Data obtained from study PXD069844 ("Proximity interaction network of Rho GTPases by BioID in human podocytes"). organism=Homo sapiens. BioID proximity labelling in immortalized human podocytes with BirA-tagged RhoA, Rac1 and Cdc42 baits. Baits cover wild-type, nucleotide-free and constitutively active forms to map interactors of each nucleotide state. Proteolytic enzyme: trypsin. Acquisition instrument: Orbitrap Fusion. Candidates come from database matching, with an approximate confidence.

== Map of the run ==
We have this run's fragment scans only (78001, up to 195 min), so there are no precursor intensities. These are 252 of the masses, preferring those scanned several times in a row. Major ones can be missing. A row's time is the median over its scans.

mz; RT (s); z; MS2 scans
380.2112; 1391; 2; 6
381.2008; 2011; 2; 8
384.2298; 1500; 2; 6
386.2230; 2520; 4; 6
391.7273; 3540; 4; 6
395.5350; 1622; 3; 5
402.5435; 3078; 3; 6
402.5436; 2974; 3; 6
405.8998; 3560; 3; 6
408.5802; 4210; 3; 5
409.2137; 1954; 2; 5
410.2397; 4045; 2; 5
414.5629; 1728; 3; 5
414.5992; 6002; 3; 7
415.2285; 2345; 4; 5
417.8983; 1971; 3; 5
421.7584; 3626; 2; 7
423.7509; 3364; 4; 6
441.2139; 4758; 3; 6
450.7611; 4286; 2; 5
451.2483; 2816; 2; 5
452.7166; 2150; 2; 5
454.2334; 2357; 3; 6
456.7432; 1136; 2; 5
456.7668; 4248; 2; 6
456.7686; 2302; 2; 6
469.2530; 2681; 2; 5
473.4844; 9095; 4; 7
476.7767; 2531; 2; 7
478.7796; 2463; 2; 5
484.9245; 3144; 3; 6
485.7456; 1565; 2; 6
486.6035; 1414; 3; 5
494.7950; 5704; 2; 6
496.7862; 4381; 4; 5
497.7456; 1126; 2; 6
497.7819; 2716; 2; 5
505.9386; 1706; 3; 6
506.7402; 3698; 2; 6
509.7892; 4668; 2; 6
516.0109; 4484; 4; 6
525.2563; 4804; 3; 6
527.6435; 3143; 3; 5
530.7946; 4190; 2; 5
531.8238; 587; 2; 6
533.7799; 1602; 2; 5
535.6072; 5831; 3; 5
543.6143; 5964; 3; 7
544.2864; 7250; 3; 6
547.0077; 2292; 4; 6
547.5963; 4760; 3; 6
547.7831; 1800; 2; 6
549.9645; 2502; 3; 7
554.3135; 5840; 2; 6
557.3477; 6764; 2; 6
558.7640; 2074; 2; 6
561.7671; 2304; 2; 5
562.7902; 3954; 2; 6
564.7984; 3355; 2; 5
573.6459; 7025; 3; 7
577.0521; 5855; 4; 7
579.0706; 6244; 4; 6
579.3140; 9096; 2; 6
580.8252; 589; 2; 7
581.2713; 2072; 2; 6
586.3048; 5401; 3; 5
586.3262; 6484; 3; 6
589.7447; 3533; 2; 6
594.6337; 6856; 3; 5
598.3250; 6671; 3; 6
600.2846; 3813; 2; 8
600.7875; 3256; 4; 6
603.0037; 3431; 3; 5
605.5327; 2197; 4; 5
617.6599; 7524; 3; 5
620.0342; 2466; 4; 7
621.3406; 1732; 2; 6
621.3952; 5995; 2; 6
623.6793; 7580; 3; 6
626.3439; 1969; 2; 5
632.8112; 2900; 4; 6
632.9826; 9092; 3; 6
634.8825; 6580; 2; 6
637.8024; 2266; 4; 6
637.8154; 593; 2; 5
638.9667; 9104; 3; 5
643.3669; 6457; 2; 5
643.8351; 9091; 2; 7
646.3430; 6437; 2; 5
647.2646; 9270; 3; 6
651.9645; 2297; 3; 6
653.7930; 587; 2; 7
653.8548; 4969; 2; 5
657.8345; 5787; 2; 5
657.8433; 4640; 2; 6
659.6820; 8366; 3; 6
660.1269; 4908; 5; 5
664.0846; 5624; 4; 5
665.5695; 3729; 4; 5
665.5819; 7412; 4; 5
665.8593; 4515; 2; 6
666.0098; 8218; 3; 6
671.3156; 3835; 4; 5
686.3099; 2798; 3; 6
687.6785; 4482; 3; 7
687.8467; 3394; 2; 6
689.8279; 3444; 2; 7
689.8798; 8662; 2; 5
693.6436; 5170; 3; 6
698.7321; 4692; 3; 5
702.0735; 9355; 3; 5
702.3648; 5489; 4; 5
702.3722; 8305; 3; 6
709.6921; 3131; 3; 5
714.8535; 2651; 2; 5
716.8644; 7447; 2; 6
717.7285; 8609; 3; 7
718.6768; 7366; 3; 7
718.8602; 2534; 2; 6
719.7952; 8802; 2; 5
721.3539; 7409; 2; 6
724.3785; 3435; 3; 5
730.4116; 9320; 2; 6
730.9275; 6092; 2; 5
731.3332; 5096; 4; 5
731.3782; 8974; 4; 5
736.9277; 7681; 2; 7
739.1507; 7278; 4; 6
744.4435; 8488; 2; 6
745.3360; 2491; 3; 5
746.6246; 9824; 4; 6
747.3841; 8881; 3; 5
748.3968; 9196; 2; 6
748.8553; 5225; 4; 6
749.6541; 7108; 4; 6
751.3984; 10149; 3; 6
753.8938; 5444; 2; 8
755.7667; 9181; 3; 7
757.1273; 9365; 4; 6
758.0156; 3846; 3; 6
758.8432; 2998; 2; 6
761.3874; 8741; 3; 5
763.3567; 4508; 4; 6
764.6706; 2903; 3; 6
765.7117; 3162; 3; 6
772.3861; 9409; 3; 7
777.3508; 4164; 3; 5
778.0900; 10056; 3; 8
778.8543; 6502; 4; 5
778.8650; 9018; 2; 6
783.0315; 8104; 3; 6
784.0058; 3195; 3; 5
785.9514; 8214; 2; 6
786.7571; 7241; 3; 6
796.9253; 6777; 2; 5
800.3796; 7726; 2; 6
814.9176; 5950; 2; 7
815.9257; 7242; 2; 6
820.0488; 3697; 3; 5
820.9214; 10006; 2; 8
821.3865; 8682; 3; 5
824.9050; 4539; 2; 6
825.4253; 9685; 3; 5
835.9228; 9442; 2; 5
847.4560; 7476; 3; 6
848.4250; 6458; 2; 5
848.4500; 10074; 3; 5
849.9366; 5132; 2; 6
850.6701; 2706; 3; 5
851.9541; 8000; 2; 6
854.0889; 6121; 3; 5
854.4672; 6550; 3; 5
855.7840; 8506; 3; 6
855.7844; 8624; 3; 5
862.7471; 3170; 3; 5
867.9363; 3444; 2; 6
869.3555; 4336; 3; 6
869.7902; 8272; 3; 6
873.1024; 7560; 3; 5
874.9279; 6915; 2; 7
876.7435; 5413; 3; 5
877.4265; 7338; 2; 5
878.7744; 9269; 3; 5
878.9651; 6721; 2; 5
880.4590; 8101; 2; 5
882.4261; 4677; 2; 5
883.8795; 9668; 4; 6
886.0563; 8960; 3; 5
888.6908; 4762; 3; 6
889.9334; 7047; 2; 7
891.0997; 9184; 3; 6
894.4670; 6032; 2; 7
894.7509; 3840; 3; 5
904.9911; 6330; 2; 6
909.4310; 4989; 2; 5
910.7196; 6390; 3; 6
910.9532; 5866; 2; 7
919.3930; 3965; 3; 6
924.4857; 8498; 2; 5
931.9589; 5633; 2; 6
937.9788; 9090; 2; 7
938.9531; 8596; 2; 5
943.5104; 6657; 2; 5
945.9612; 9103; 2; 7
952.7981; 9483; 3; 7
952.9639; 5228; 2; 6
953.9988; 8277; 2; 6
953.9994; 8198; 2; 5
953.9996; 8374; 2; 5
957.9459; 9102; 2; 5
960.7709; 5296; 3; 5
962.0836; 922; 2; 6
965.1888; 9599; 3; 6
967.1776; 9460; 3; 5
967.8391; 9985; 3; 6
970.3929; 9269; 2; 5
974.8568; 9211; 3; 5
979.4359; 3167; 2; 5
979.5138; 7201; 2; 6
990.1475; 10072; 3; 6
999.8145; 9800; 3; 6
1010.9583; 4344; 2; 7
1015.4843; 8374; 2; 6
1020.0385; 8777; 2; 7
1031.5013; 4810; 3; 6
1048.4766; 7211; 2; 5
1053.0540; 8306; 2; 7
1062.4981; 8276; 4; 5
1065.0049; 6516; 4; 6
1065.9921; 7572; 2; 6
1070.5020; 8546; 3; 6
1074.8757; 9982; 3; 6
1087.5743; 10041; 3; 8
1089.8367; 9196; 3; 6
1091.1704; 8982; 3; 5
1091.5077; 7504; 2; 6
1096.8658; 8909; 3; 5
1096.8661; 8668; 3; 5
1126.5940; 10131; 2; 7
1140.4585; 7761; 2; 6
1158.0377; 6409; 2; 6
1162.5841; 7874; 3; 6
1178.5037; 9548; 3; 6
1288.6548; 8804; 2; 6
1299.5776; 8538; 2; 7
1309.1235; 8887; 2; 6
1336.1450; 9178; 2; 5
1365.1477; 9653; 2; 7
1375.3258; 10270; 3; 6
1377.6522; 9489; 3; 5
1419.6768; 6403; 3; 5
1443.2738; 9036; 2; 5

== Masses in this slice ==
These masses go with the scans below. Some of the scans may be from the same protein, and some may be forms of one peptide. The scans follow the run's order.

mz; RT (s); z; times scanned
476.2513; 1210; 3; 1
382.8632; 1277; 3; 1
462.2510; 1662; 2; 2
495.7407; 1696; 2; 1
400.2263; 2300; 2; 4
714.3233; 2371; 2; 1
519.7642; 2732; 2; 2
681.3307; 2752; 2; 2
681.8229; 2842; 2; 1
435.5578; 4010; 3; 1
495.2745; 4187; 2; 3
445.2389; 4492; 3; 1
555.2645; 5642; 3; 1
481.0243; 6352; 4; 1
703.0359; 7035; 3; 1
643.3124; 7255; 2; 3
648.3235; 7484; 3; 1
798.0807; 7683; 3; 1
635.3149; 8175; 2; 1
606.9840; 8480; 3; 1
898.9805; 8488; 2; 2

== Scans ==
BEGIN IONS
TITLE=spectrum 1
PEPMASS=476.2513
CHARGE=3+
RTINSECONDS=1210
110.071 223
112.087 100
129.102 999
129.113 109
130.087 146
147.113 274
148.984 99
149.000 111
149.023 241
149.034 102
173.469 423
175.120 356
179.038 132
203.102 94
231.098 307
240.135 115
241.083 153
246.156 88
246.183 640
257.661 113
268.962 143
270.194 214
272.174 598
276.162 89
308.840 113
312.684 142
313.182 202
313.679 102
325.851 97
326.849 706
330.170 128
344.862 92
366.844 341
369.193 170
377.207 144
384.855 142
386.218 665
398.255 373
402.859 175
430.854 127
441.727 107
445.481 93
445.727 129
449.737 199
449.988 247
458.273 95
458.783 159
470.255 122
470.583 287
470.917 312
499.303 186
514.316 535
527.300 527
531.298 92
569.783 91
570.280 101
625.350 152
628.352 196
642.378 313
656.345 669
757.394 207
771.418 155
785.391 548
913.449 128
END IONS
Top candidate: RLQEEEQKNPR
Estimated probability: 99%
From: Vang-like protein 2 (VANGL2, Q9ULK5)
What each peak is:
y1 175.120
y2 272.174
y3 386.218
y4 514.316
y4²⁺ 257.661
y5 642.378
y6 771.418
b2 270.194
b3 398.255
b4 527.300
b5 656.345
b6 785.391
b7 913.449
y3-NH3 369.193
y5-NH3 625.350
y5-NH3²⁺ 313.182
y6-H2O²⁺ 377.207
y7-H2O²⁺ 441.727
y9-H2O²⁺ 570.280
b9-NH3²⁺ 569.783
a1 129.113
a4 499.303
a5 628.352
a6 757.394
p-H2O³⁺ 470.255
p-NH3³⁺ 470.583
imm(R-NH3) 112.087
p-NH3³⁺ isotope 470.917

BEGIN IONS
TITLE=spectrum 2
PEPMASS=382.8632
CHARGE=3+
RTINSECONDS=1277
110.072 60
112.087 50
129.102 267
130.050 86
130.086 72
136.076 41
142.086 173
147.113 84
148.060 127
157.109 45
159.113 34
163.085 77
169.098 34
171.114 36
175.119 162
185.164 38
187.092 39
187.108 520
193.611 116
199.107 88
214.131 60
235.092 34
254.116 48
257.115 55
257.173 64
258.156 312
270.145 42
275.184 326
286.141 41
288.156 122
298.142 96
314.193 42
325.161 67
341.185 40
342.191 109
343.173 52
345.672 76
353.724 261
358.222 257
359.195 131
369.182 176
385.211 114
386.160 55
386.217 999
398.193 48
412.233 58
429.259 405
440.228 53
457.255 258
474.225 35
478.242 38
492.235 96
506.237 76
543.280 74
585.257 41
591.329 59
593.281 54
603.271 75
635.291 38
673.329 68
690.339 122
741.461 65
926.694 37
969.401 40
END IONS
Top candidate: RTQAPTK(+58.01)ASE
Estimated probability: 75%
From: Large ribosomal subunit protein eL29 (RPL29, P47914), if the peptide is right
What each peak is:
y1 148.060
y2 235.092
y4 492.235
y5 593.281
y6 690.339
y6²⁺ 345.672
b2 258.156
b3 386.217
b3²⁺ 193.611
b4 457.255
y1-H2O 130.050
y4-H2O 474.225
b3-NH3 369.182
b4-NH3 440.228
b7-H2O²⁺ 412.233
a3 358.222
a4 429.259
int APT 270.145
int TK(+58.01)A-H2O 341.185
int TK(+58.01)A 359.195
int PTK(+58.01) 385.211
int PTK(+58.01)AS 543.280
imm(R-NH3) 112.087

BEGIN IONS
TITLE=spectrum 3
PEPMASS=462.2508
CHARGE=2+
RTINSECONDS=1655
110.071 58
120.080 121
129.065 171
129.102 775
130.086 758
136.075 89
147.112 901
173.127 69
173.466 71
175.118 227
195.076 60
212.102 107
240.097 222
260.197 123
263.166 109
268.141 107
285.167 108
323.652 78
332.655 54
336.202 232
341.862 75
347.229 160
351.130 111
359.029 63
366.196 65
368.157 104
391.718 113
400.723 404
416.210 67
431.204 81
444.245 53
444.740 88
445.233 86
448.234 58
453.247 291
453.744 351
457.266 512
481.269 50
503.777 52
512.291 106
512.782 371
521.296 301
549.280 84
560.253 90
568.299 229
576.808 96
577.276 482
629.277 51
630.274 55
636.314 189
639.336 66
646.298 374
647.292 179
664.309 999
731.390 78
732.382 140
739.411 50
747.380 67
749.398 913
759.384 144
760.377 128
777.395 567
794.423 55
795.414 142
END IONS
Top candidate: QRYESLK
Estimated probability: 95%
From: Large ribosomal subunit protein eL29 (RPL29, P47914)
What each peak is:
y1 147.112
y2 260.197
y3 347.229
y5 639.336
b2 285.167
b3 448.234
b4 577.276
b5 664.309
b5²⁺ 332.655
b6 777.395
y1-H2O 129.102
y1-NH3 130.086
b2-NH3 268.141
b3-NH3 431.204
b4-NH3 560.253
b5-H2O 646.298
b5-H2O²⁺ 323.652
b6-H2O 759.384
b6-NH3 760.377
a4 549.280
a5 636.314
a6 749.398
p-H2O²⁺ 453.247
p-NH3²⁺ 453.744
imm(Y) 136.075

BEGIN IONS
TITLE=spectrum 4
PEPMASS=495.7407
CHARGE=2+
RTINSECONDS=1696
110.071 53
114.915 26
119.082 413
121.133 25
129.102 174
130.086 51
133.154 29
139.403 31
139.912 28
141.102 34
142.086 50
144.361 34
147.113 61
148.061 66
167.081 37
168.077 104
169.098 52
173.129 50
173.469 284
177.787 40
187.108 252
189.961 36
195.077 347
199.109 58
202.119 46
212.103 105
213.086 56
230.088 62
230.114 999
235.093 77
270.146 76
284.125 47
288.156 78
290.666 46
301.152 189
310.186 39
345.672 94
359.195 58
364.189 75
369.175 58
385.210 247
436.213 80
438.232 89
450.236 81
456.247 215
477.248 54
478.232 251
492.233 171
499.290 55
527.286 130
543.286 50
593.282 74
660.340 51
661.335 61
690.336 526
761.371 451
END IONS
Top candidate: TQAPTK(+58.01)ASE
Estimated probability: 75%
From: Large ribosomal subunit protein eL29 (RPL29, P47914), if the peptide is right
What each peak is:
y1 148.061
y2 235.093
y4 492.233
y5 593.282
y6 690.336
y6²⁺ 345.672
y7 761.371
b2 230.114
b3 301.152
y8-H2O²⁺ 436.213
b2-H2O 212.103
b2-NH3 213.086
b3-NH3 284.125
a2 202.119
int AP-CO 141.102
int AP 169.098
int PT 199.109
int APT 270.146
int TK(+58.01) 288.156
int TK(+58.01)A 359.195
int PTK(+58.01) 385.210
int APTK(+58.01) 456.247

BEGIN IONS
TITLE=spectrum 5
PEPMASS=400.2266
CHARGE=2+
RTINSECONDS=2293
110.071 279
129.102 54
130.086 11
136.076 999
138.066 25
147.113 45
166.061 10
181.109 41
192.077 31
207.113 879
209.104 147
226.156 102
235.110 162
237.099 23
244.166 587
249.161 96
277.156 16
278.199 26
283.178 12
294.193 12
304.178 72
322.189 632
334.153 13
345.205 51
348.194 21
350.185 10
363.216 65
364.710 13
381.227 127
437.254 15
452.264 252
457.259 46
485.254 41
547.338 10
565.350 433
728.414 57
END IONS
Top candidate: AYIAHPK
Estimated probability: 99%
From: Large ribosomal subunit protein eL29 (RPL29, P47914)
What each peak is:
y1 147.113
y2 244.166
y3 381.227
y4 452.264
y5 565.350
y5²⁺ 283.178
y6 728.414
y6²⁺ 364.710
b2 235.110
b3 348.194
y1-H2O 129.102
y1-NH3 130.086
y2-H2O 226.156
y3-H2O 363.216
a2 207.113
int AH-CO 181.109
int AH 209.104
int YI-CO 249.161
int YI 277.156
int IAH 322.189
int YIAH 485.254
imm(H) 110.071
imm(Y) 136.076

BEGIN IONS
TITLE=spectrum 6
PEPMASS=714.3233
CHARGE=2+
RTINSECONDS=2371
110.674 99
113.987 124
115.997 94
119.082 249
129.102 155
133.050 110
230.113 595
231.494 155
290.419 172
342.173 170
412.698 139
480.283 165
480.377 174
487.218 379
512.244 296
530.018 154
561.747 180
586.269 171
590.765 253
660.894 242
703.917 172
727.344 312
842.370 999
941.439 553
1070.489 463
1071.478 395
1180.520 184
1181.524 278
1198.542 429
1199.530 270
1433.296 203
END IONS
Top candidate: TQQEVDSQSYSR
Estimated probability: 99%
From: Coiled-coil and C2 domain-containing protein 2A (CC2D2A, Q9P2K1)
What each peak is:
y6 727.344
y7 842.370
y8 941.439
y9 1070.489
y10 1198.542
b2 230.113
b4 487.218
y10-NH3 1181.524
y10-H2O²⁺ 590.765

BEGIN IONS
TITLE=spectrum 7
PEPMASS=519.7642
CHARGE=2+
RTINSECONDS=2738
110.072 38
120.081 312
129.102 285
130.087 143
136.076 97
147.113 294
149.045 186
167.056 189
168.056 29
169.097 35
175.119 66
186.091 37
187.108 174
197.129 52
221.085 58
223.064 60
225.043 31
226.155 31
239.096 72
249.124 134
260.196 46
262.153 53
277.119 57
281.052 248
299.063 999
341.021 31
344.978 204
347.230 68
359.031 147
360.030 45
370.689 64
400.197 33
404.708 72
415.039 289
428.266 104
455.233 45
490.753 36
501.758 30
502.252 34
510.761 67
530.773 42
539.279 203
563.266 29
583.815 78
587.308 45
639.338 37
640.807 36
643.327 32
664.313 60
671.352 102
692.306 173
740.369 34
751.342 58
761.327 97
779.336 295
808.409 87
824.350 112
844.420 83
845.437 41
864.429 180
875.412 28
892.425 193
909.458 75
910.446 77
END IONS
Against scan 3, this peptide measures about 115.03 Da heavier. The peaks in common include scan 3's y1, y2, y3 and y5. Moved by the same mass: scan 3's b2 to 400.197 (b3 here), b3 to 563.266 (b4 here), b4 to 692.306 (b5 here), b5 to 779.336 (b6 here), b6 to 892.425 (b7 here).
Top candidate: (+27.99)-SQRYESLK
Estimated probability: 70%
Alternative assignments: S(+27.99)QRYESLK, probability 15%
From: Large ribosomal subunit protein eL29 (RPL29, P47914)
What each peak is, taking the likeliest candidate:
y1 147.113
y2 260.196
y3 347.230
y5 639.338
b3 400.197
b4 563.266
b5 692.306
b6 779.336
b7 892.425
y1-H2O 129.102
y1-NH3 130.087
b6-H2O 761.327
a5 664.313
a6 751.342
a7 864.429
p-H2O²⁺ 510.761
imm(Y) 136.076

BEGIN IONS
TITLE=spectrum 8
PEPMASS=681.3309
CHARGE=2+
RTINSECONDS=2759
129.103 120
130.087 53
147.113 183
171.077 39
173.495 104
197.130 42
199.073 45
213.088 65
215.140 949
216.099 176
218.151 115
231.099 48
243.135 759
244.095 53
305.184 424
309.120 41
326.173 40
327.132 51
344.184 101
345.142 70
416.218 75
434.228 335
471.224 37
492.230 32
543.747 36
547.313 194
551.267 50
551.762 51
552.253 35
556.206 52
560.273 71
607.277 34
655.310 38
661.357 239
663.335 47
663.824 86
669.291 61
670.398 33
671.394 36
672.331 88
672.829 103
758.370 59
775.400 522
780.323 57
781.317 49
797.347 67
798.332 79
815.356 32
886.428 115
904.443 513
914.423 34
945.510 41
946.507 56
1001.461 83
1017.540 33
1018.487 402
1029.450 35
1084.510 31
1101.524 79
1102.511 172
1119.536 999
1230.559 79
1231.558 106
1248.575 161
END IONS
Top candidate: IETNENNLESAK
Estimated probability: 99%
From: Cytoskeleton-associated protein 4 (CKAP4, Q07065)
What each peak is:
y1 147.113
y2 218.151
y3 305.184
y4 434.228
y5 547.313
y6 661.357
y7 775.400
y8 904.443
y9 1018.487
y10 1119.536
y10²⁺ 560.273
y11 1248.575
b2 243.135
b3 344.184
b7 815.356
y1-H2O 129.103
y1-NH3 130.087
y4-H2O 416.218
y7-NH3 758.370
y8-H2O 886.428
y9-NH3 1001.461
y10-H2O 1101.524
y10-NH3 1102.511
y10-H2O²⁺ 551.267
y10-NH3²⁺ 551.762
y11-H2O 1230.559
y11-NH3 1231.558
b3-H2O 326.173
b7-H2O 797.347
b7-NH3 798.332
a2 215.140
p-H2O²⁺ 672.331
p-NH3²⁺ 672.829
int ET-H2O 213.088
int TN 216.099
int ET 231.099
int NE 244.095
int ETN-H2O 327.132
int ETN 345.142
int ENNL 471.224

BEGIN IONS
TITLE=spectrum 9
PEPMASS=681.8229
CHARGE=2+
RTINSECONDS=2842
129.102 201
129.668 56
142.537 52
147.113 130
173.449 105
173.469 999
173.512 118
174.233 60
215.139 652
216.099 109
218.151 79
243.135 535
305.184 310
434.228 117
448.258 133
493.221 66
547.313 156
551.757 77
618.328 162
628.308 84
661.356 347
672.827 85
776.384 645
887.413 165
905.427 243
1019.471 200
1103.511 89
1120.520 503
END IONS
Relative to scan 8, the neutral mass is about 0.98 Da heavier. Shared peaks include scan 8's b2, y1, y2, y3, y4, y5 and y6. Shifted by that mass: that scan's y7 to 776.384, y8 to 905.427, y9 to 1019.471, y10 to 1120.520.
Top candidate: IETNEN(+0.98)NLESAK
Estimated probability: 90%
Alternative assignments: IETNENN(+0.98)LESAK, probability 5%
From: Cytoskeleton-associated protein 4 (CKAP4, Q07065)
What each peak is, taking the likeliest candidate:
y1 147.113
y2 218.151
y3 305.184
y4 434.228
y5 547.313
y6 661.356
y7 776.384
y8 905.427
y9 1019.471
y10 1120.520
b2 243.135
y1-H2O 129.102
y8-H2O 887.413
y10-H2O²⁺ 551.757
a2 215.139
p-H2O²⁺ 672.827
int TN 216.099

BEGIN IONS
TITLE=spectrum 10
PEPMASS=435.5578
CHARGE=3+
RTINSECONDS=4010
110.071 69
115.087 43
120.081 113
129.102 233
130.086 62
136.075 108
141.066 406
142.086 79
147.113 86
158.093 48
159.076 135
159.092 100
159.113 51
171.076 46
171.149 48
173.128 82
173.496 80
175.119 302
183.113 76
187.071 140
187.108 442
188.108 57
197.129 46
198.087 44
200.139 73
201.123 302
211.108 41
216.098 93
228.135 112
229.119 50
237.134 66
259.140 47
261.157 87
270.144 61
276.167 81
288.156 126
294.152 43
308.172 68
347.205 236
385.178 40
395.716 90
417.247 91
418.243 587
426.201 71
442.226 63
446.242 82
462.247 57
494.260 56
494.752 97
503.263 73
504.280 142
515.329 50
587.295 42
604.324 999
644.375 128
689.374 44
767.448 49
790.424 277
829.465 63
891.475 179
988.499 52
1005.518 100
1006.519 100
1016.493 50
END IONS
Top candidate: ADINTK(+58.01)WAATR
Estimated probability: 75%
From: Large ribosomal subunit protein eL14 (RPL14, P50914), if the peptide is right
What each peak is:
y1 175.119
y2 276.167
y3 347.205
y4 418.243
y5 604.324
y6 790.424
y6²⁺ 395.716
y7 891.475
y7²⁺ 446.242
y8 1005.518
y8²⁺ 503.263
b2 187.071
y1-NH3 158.093
y2-NH3 259.140
y5-NH3 587.295
y5-NH3²⁺ 294.152
y8-NH3 988.499
y8-H2O²⁺ 494.260
y8-NH3²⁺ 494.752
a2 159.076
int NT-H2O 198.087
int IN-CO 200.139
int DI-CO 201.123
int NT 216.098
int IN 228.135
int DI 229.119
int TK(+58.01)-H2O 270.144
int TK(+58.01) 288.156
imm(W) 159.092
y8 isotope 1006.519

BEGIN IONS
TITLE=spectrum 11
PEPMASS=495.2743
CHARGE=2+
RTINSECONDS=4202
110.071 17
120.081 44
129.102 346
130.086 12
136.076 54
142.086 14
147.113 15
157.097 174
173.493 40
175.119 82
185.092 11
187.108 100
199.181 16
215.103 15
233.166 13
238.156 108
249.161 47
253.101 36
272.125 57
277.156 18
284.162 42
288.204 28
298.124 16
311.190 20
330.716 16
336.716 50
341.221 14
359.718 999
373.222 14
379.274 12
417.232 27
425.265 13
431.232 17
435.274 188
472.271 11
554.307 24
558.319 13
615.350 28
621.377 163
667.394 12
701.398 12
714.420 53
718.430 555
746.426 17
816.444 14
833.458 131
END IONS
Top candidate: GVDPK(+58.01)FLR
Estimated probability: 75%
From: Large ribosomal subunit protein eL29 (RPL29, P47914), if the peptide is right
What each peak is:
y1 175.119
y2 288.204
y3 435.274
y4 621.377
y4²⁺ 311.190
y5 718.430
y5²⁺ 359.718
y6 833.458
y6²⁺ 417.232
b2 157.097
b3 272.125
y5-NH3 701.398
a2 129.102
int VD-CO 187.108
int VD 215.103
int PK(+58.01) 284.162
int PK(+58.01)F 431.232
imm(F) 120.081

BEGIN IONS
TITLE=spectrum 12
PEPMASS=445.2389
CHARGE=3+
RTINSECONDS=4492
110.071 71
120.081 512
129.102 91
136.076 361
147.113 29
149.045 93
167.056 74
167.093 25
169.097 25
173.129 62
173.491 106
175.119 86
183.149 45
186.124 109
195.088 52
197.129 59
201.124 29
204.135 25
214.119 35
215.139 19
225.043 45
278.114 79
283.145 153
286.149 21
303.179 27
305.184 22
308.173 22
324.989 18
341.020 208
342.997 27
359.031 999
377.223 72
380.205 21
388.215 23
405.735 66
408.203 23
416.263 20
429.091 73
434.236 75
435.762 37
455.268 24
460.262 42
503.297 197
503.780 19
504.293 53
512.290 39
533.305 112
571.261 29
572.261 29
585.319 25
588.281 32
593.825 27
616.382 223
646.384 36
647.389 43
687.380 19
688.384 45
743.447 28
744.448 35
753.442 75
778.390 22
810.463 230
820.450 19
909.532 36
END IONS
Top candidate: FYNVGHLSIQR
Estimated probability: 99%
From: Vang-like protein 2 (VANGL2, Q9ULK5)
What each peak is:
y1 175.119
y2 303.179
y3 416.263
y4 503.297
y5 616.382
y6 753.442
y6²⁺ 377.223
y7 810.463
y7²⁺ 405.735
y8 909.532
y8²⁺ 455.268
y9²⁺ 512.290
y10²⁺ 593.825
y2-NH3 286.149
y9-NH3²⁺ 503.780
a2 283.145
int GH-CO 167.093
int LS-CO 173.129
int NV-CO 186.124
int GH 195.088
int LS 201.124
int NV 214.119
int YN 278.114
int GHL 308.173
int NVGH 408.203
imm(H) 110.071
imm(F) 120.081
imm(Y) 136.076
Probable second peptide in the scan: YGVNPGPIVGTTR (3+, m/z 444.24): y4 434.236, y5 533.305, b6 588.281, y7 743.447

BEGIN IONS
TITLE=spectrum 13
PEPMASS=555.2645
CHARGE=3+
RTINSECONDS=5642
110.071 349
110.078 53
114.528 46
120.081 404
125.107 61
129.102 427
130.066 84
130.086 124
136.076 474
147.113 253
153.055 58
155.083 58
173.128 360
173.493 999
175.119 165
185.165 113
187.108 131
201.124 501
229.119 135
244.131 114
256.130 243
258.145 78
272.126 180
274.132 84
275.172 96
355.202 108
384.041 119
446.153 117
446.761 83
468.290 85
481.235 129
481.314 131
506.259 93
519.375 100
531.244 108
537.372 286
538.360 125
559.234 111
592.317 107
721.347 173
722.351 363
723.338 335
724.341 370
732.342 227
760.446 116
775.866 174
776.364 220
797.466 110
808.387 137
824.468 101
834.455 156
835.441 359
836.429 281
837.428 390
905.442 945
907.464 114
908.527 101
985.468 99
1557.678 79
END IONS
Top candidate: LSLC(+58.01)FHPPGYSEQK
Estimated probability: 90%
From: Guanine nucleotide-binding protein-like 1 (GNL1, P36915)
What each peak is:
y1 147.113
y2 275.172
y7 808.387
y8 905.442
y12²⁺ 732.342
y13²⁺ 775.866
b2 201.124
y1-H2O 129.102
y1-NH3 130.086
y2-NH3 258.145
y12-H2O²⁺ 723.338
a2 173.128
int C(+58.01)FH 446.153
int LC(+58.01)FH 559.234
imm(H) 110.071
imm(F) 120.081
imm(Y) 136.076
y13²⁺ isotope 776.364

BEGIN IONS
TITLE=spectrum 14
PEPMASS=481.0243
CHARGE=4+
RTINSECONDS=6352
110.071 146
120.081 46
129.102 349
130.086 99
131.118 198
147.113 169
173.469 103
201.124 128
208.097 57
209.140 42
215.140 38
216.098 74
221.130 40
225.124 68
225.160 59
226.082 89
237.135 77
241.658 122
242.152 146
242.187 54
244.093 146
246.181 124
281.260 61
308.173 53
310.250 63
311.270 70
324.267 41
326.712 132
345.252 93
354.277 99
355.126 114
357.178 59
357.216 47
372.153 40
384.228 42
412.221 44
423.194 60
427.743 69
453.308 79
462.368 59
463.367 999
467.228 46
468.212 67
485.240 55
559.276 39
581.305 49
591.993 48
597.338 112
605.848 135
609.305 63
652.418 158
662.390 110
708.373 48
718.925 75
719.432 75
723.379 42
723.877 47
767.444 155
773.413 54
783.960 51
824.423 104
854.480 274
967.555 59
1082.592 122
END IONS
Top candidate: LQNEILKDLSDGIHVVK
Estimated probability: 99%
From: Cytoskeleton-associated protein 4 (CKAP4, Q07065)
What each peak is:
y1 147.113
y2 246.181
y3 345.252
y4²⁺ 241.658
y6 652.418
y6²⁺ 326.712
y7 767.444
y7²⁺ 384.228
y8 854.480
y8²⁺ 427.743
y9 967.555
y10 1082.592
y11²⁺ 605.848
y12²⁺ 662.390
y13²⁺ 718.925
b2 242.152
b4 485.240
y1-H2O 129.102
y1-NH3 130.086
y11-NH3²⁺ 597.338
b2-NH3 225.124
b4-H2O 467.228
b4-NH3 468.212
b5-NH3 581.305
int GIH 308.173
int NEI 357.178
int LKD 357.216
int QNE 372.153
imm(H) 110.071
y13²⁺ isotope 719.432

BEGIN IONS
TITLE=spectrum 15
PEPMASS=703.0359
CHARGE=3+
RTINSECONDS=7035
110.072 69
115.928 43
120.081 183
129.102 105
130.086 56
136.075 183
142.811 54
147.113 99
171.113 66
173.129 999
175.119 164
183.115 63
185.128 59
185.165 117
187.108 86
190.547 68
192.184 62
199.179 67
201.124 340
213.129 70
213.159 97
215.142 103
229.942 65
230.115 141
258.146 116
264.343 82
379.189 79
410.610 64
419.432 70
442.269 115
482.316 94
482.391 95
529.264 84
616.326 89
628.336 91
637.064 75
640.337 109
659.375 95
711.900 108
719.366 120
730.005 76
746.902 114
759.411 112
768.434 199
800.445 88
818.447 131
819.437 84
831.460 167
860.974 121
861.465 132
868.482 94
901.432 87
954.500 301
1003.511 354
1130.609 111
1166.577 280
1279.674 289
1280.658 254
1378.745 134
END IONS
Top candidate: SLGETQLVLYGDVEELK(+58.01)R
Estimated probability: 70%
From: Cytoskeleton-associated protein 4 (CKAP4, Q07065), if the peptide is right
What each peak is:
y1 175.119
y6 831.460
y8 1003.511
y9 1166.577
y10 1279.674
y10²⁺ 640.337
y11 1378.745
y14²⁺ 860.974
b2 201.124
b3 258.146
b2-H2O 183.115
a2 173.129
int LG 171.113
int LV-CO 185.165
int LV 213.159
int TQ 230.115
int TQLV 442.269
imm(Y) 136.075

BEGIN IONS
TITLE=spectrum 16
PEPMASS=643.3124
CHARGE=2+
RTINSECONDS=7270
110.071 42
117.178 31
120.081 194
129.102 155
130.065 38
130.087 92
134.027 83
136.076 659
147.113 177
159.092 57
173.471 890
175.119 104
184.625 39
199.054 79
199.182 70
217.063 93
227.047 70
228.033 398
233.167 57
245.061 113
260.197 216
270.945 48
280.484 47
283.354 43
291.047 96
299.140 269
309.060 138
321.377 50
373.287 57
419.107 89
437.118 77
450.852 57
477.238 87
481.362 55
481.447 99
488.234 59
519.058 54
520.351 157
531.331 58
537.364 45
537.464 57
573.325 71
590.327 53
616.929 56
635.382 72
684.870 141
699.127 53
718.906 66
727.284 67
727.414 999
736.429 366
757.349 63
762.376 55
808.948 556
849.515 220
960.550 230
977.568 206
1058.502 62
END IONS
Top candidate: C(+58.01)M(+15.99)QLTDFILK
Estimated probability: 99%
From: Large ribosomal subunit protein eL14 (RPL14, P50914)
What each peak is:
y1 147.113
y2 260.197
y3 373.287
y4 520.351
y5 635.382
y6 736.429
y7 849.515
y8 977.568
b2 309.060
b3 437.118
y1-H2O 129.102
y1-NH3 130.087
y8-NH3 960.550
b2-CH4SO 245.061
b2-H2O 291.047
b3-H2O 419.107
a1 134.027
int LTDF 477.238
imm(F) 120.081

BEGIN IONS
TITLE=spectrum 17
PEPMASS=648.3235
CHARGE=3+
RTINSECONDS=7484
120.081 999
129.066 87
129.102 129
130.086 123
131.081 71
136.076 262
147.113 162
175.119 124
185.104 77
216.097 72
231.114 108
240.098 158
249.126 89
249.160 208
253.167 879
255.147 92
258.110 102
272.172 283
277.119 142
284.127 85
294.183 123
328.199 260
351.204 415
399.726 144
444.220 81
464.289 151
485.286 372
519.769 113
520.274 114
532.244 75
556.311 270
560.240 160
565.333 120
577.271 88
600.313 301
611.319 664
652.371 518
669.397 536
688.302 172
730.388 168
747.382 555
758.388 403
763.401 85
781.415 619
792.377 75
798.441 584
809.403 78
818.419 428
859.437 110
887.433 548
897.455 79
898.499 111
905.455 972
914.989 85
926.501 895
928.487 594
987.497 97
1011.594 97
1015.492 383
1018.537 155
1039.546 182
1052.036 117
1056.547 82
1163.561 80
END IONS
Top candidate: (+42.01)-IRPGEYEQFESTIGFK
Estimated probability: 30%
From: Band 4.1-like protein 1 (EPB41L1, Q9H4G0), if the peptide is right
What each peak is:
y1 147.113
y2 294.183
y3 351.204
y4 464.289
y5 565.333
y6 652.371
y7 781.415
y8 928.487
y9 1056.547
b6 758.388
b7 887.433
b7²⁺ 444.220
b8 1015.492
y1-H2O 129.102
y1-NH3 130.086
y7-H2O 763.401
y9-H2O²⁺ 519.769
a7 859.437
a8 987.497
int PGE 284.127
imm(F) 120.081
imm(Y) 136.076
y9-H2O²⁺ isotope 520.274

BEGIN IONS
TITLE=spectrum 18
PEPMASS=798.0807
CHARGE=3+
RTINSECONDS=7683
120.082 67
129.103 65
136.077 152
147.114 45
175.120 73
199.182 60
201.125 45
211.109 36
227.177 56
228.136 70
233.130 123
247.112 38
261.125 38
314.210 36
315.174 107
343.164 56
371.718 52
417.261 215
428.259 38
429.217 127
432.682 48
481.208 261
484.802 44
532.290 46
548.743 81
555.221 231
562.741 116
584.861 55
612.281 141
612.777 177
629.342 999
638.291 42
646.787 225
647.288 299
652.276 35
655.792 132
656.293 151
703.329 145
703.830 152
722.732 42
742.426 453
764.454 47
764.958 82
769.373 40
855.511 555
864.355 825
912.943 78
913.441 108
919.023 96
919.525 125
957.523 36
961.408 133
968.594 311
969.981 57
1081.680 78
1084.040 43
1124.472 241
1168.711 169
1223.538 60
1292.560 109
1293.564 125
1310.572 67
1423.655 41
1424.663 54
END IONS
Top candidate: not identified

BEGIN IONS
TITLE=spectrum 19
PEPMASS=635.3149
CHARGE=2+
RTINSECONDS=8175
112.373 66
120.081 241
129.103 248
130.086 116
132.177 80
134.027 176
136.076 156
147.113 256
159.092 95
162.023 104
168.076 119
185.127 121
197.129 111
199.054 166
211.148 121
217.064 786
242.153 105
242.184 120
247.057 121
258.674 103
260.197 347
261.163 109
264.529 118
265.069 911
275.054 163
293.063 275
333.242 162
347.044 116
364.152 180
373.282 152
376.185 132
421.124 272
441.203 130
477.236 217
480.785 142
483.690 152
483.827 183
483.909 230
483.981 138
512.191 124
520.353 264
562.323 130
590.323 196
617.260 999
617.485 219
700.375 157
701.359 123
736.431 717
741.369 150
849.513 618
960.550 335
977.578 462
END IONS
Compared with scan 16, the neutral mass is about 16.00 Da lighter. The peaks in common include that scan's y1, y2, y3, y4, y6, y7 and y8. Shifted by that mass: that scan's b2 to 293.063, b3 to 421.124.
Top candidate: C(+58.01)MQLTDFILK
Estimated probability: 99%
From: Large ribosomal subunit protein eL14 (RPL14, P50914)
What each peak is:
y1 147.113
y2 260.197
y3 373.282
y4 520.353
y6 736.431
y7 849.513
y8 977.578
b2 293.063
b3 421.124
y1-H2O 129.103
y1-NH3 130.086
y8-NH3 960.550
y8-NH3²⁺ 480.785
b2-H2O 275.054
a1 134.027
a2 265.069
int QL 242.153
int FI 261.163
int TDF 364.152
int LTDF 477.236
imm(F) 120.081

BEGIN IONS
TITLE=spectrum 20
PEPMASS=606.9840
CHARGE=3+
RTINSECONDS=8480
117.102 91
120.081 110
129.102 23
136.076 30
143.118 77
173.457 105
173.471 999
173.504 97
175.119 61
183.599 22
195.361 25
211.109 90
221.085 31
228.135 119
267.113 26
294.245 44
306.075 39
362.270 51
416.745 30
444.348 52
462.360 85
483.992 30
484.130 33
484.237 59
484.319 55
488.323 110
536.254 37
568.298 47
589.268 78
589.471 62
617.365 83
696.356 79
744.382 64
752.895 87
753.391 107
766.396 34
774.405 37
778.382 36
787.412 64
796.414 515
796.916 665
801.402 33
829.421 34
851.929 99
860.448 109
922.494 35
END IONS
Top candidate: unknown

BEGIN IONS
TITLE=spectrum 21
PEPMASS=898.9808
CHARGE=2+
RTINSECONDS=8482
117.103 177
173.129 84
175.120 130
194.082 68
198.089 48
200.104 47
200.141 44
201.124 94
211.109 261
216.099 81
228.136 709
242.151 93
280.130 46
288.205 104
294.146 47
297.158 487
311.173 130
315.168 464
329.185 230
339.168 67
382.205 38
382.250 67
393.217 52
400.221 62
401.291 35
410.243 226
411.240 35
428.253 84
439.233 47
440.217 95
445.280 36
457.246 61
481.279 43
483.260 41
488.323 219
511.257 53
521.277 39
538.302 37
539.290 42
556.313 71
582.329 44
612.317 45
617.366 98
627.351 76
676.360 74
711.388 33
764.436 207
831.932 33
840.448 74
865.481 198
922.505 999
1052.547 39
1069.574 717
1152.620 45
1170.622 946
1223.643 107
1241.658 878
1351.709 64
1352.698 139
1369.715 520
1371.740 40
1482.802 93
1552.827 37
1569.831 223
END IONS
Top candidate: VQSLQATFGTFESILR
Estimated probability: 99%
From: Cytoskeleton-associated protein 4 (CKAP4, Q07065)
What each peak is:
y1 175.120
y2 288.205
y3 401.291
y4 488.323
y5 617.366
y6 764.436
y7 865.481
y8 922.505
y9 1069.574
y10 1170.622
y11 1241.658
y12 1369.715
y13 1482.802
y14 1569.831
b2 228.136
b3 315.168
b4 428.253
b5 556.313
b6 627.351
y9-NH3 1052.547
y10-H2O 1152.620
y11-H2O 1223.643
y12-H2O 1351.709
y12-NH3 1352.698
y12-H2O²⁺ 676.360
y15-H2O²⁺ 840.448
b2-NH3 211.109
b3-H2O 297.158
b4-H2O 410.243
b5-H2O 538.302
b5-NH3 539.290
a2 200.141
int SL-CO 173.129
int QS-H2O 198.089
int QA 200.104
int SL 201.124
int QS 216.099
int LQ 242.151
int QSL-H2O 311.173
int QSL 329.185
int SLQA 400.221
int QSLQ 457.246

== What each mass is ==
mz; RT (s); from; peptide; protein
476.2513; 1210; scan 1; RLQEEEQKNPR; VANGL2
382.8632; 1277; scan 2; RTQAPTK(+58.01)ASE (uncertain); RPL29, if the peptide is right
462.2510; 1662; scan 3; QRYESLK; RPL29
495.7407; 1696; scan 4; TQAPTK(+58.01)ASE (uncertain); RPL29, if the peptide is right
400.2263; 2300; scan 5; AYIAHPK; RPL29
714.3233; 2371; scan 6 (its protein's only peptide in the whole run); TQQEVDSQSYSR; CC2D2A (rests on one peptide)
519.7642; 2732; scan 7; (+27.99)-SQRYESLK (site uncertain); RPL29
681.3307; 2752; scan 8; IETNENNLESAK; CKAP4
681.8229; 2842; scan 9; IETNEN(+0.98)NLESAK (site uncertain); CKAP4
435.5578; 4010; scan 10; ADINTK(+58.01)WAATR (uncertain); RPL14, if the peptide is right
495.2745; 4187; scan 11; GVDPK(+58.01)FLR (uncertain); RPL29, if the peptide is right
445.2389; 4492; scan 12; FYNVGHLSIQR; VANGL2
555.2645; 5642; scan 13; LSLC(+58.01)FHPPGYSEQK; GNL1
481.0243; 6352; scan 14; LQNEILKDLSDGIHVVK; CKAP4
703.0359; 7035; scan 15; SLGETQLVLYGDVEELK(+58.01)R (uncertain); CKAP4, if the peptide is right
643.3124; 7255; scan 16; C(+58.01)M(+15.99)QLTDFILK; RPL14
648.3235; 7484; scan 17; (+42.01)-IRPGEYEQFESTIGFK (only a guess); EPB41L1, if the peptide is right
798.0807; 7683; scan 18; unknown; -
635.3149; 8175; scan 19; C(+58.01)MQLTDFILK; RPL14
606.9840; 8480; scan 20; unknown; -
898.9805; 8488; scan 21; VQSLQATFGTFESILR; CKAP4

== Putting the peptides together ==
- Scans 1 and 12: 2 peptides of Vang-like protein 2 (VANGL2, Q9ULK5). These scans cover residues 260-270 and 372-382 of its 521 residues.
- Scans 3, 5 and 7: 3 peptides of Large ribosomal subunit protein eL29 (RPL29, P47914). These scans cover residues 26-33 and 97-103 of its 159 residues. Scans 2, 4 and 11 may belong here too.
- Scans 8, 9, 14 and 21: 3 peptides of Cytoskeleton-associated protein 4 (CKAP4, Q07065). These scans cover residues 162-177, 207-223 and 567-578 of its 602 residues. Scan 15 may belong here too.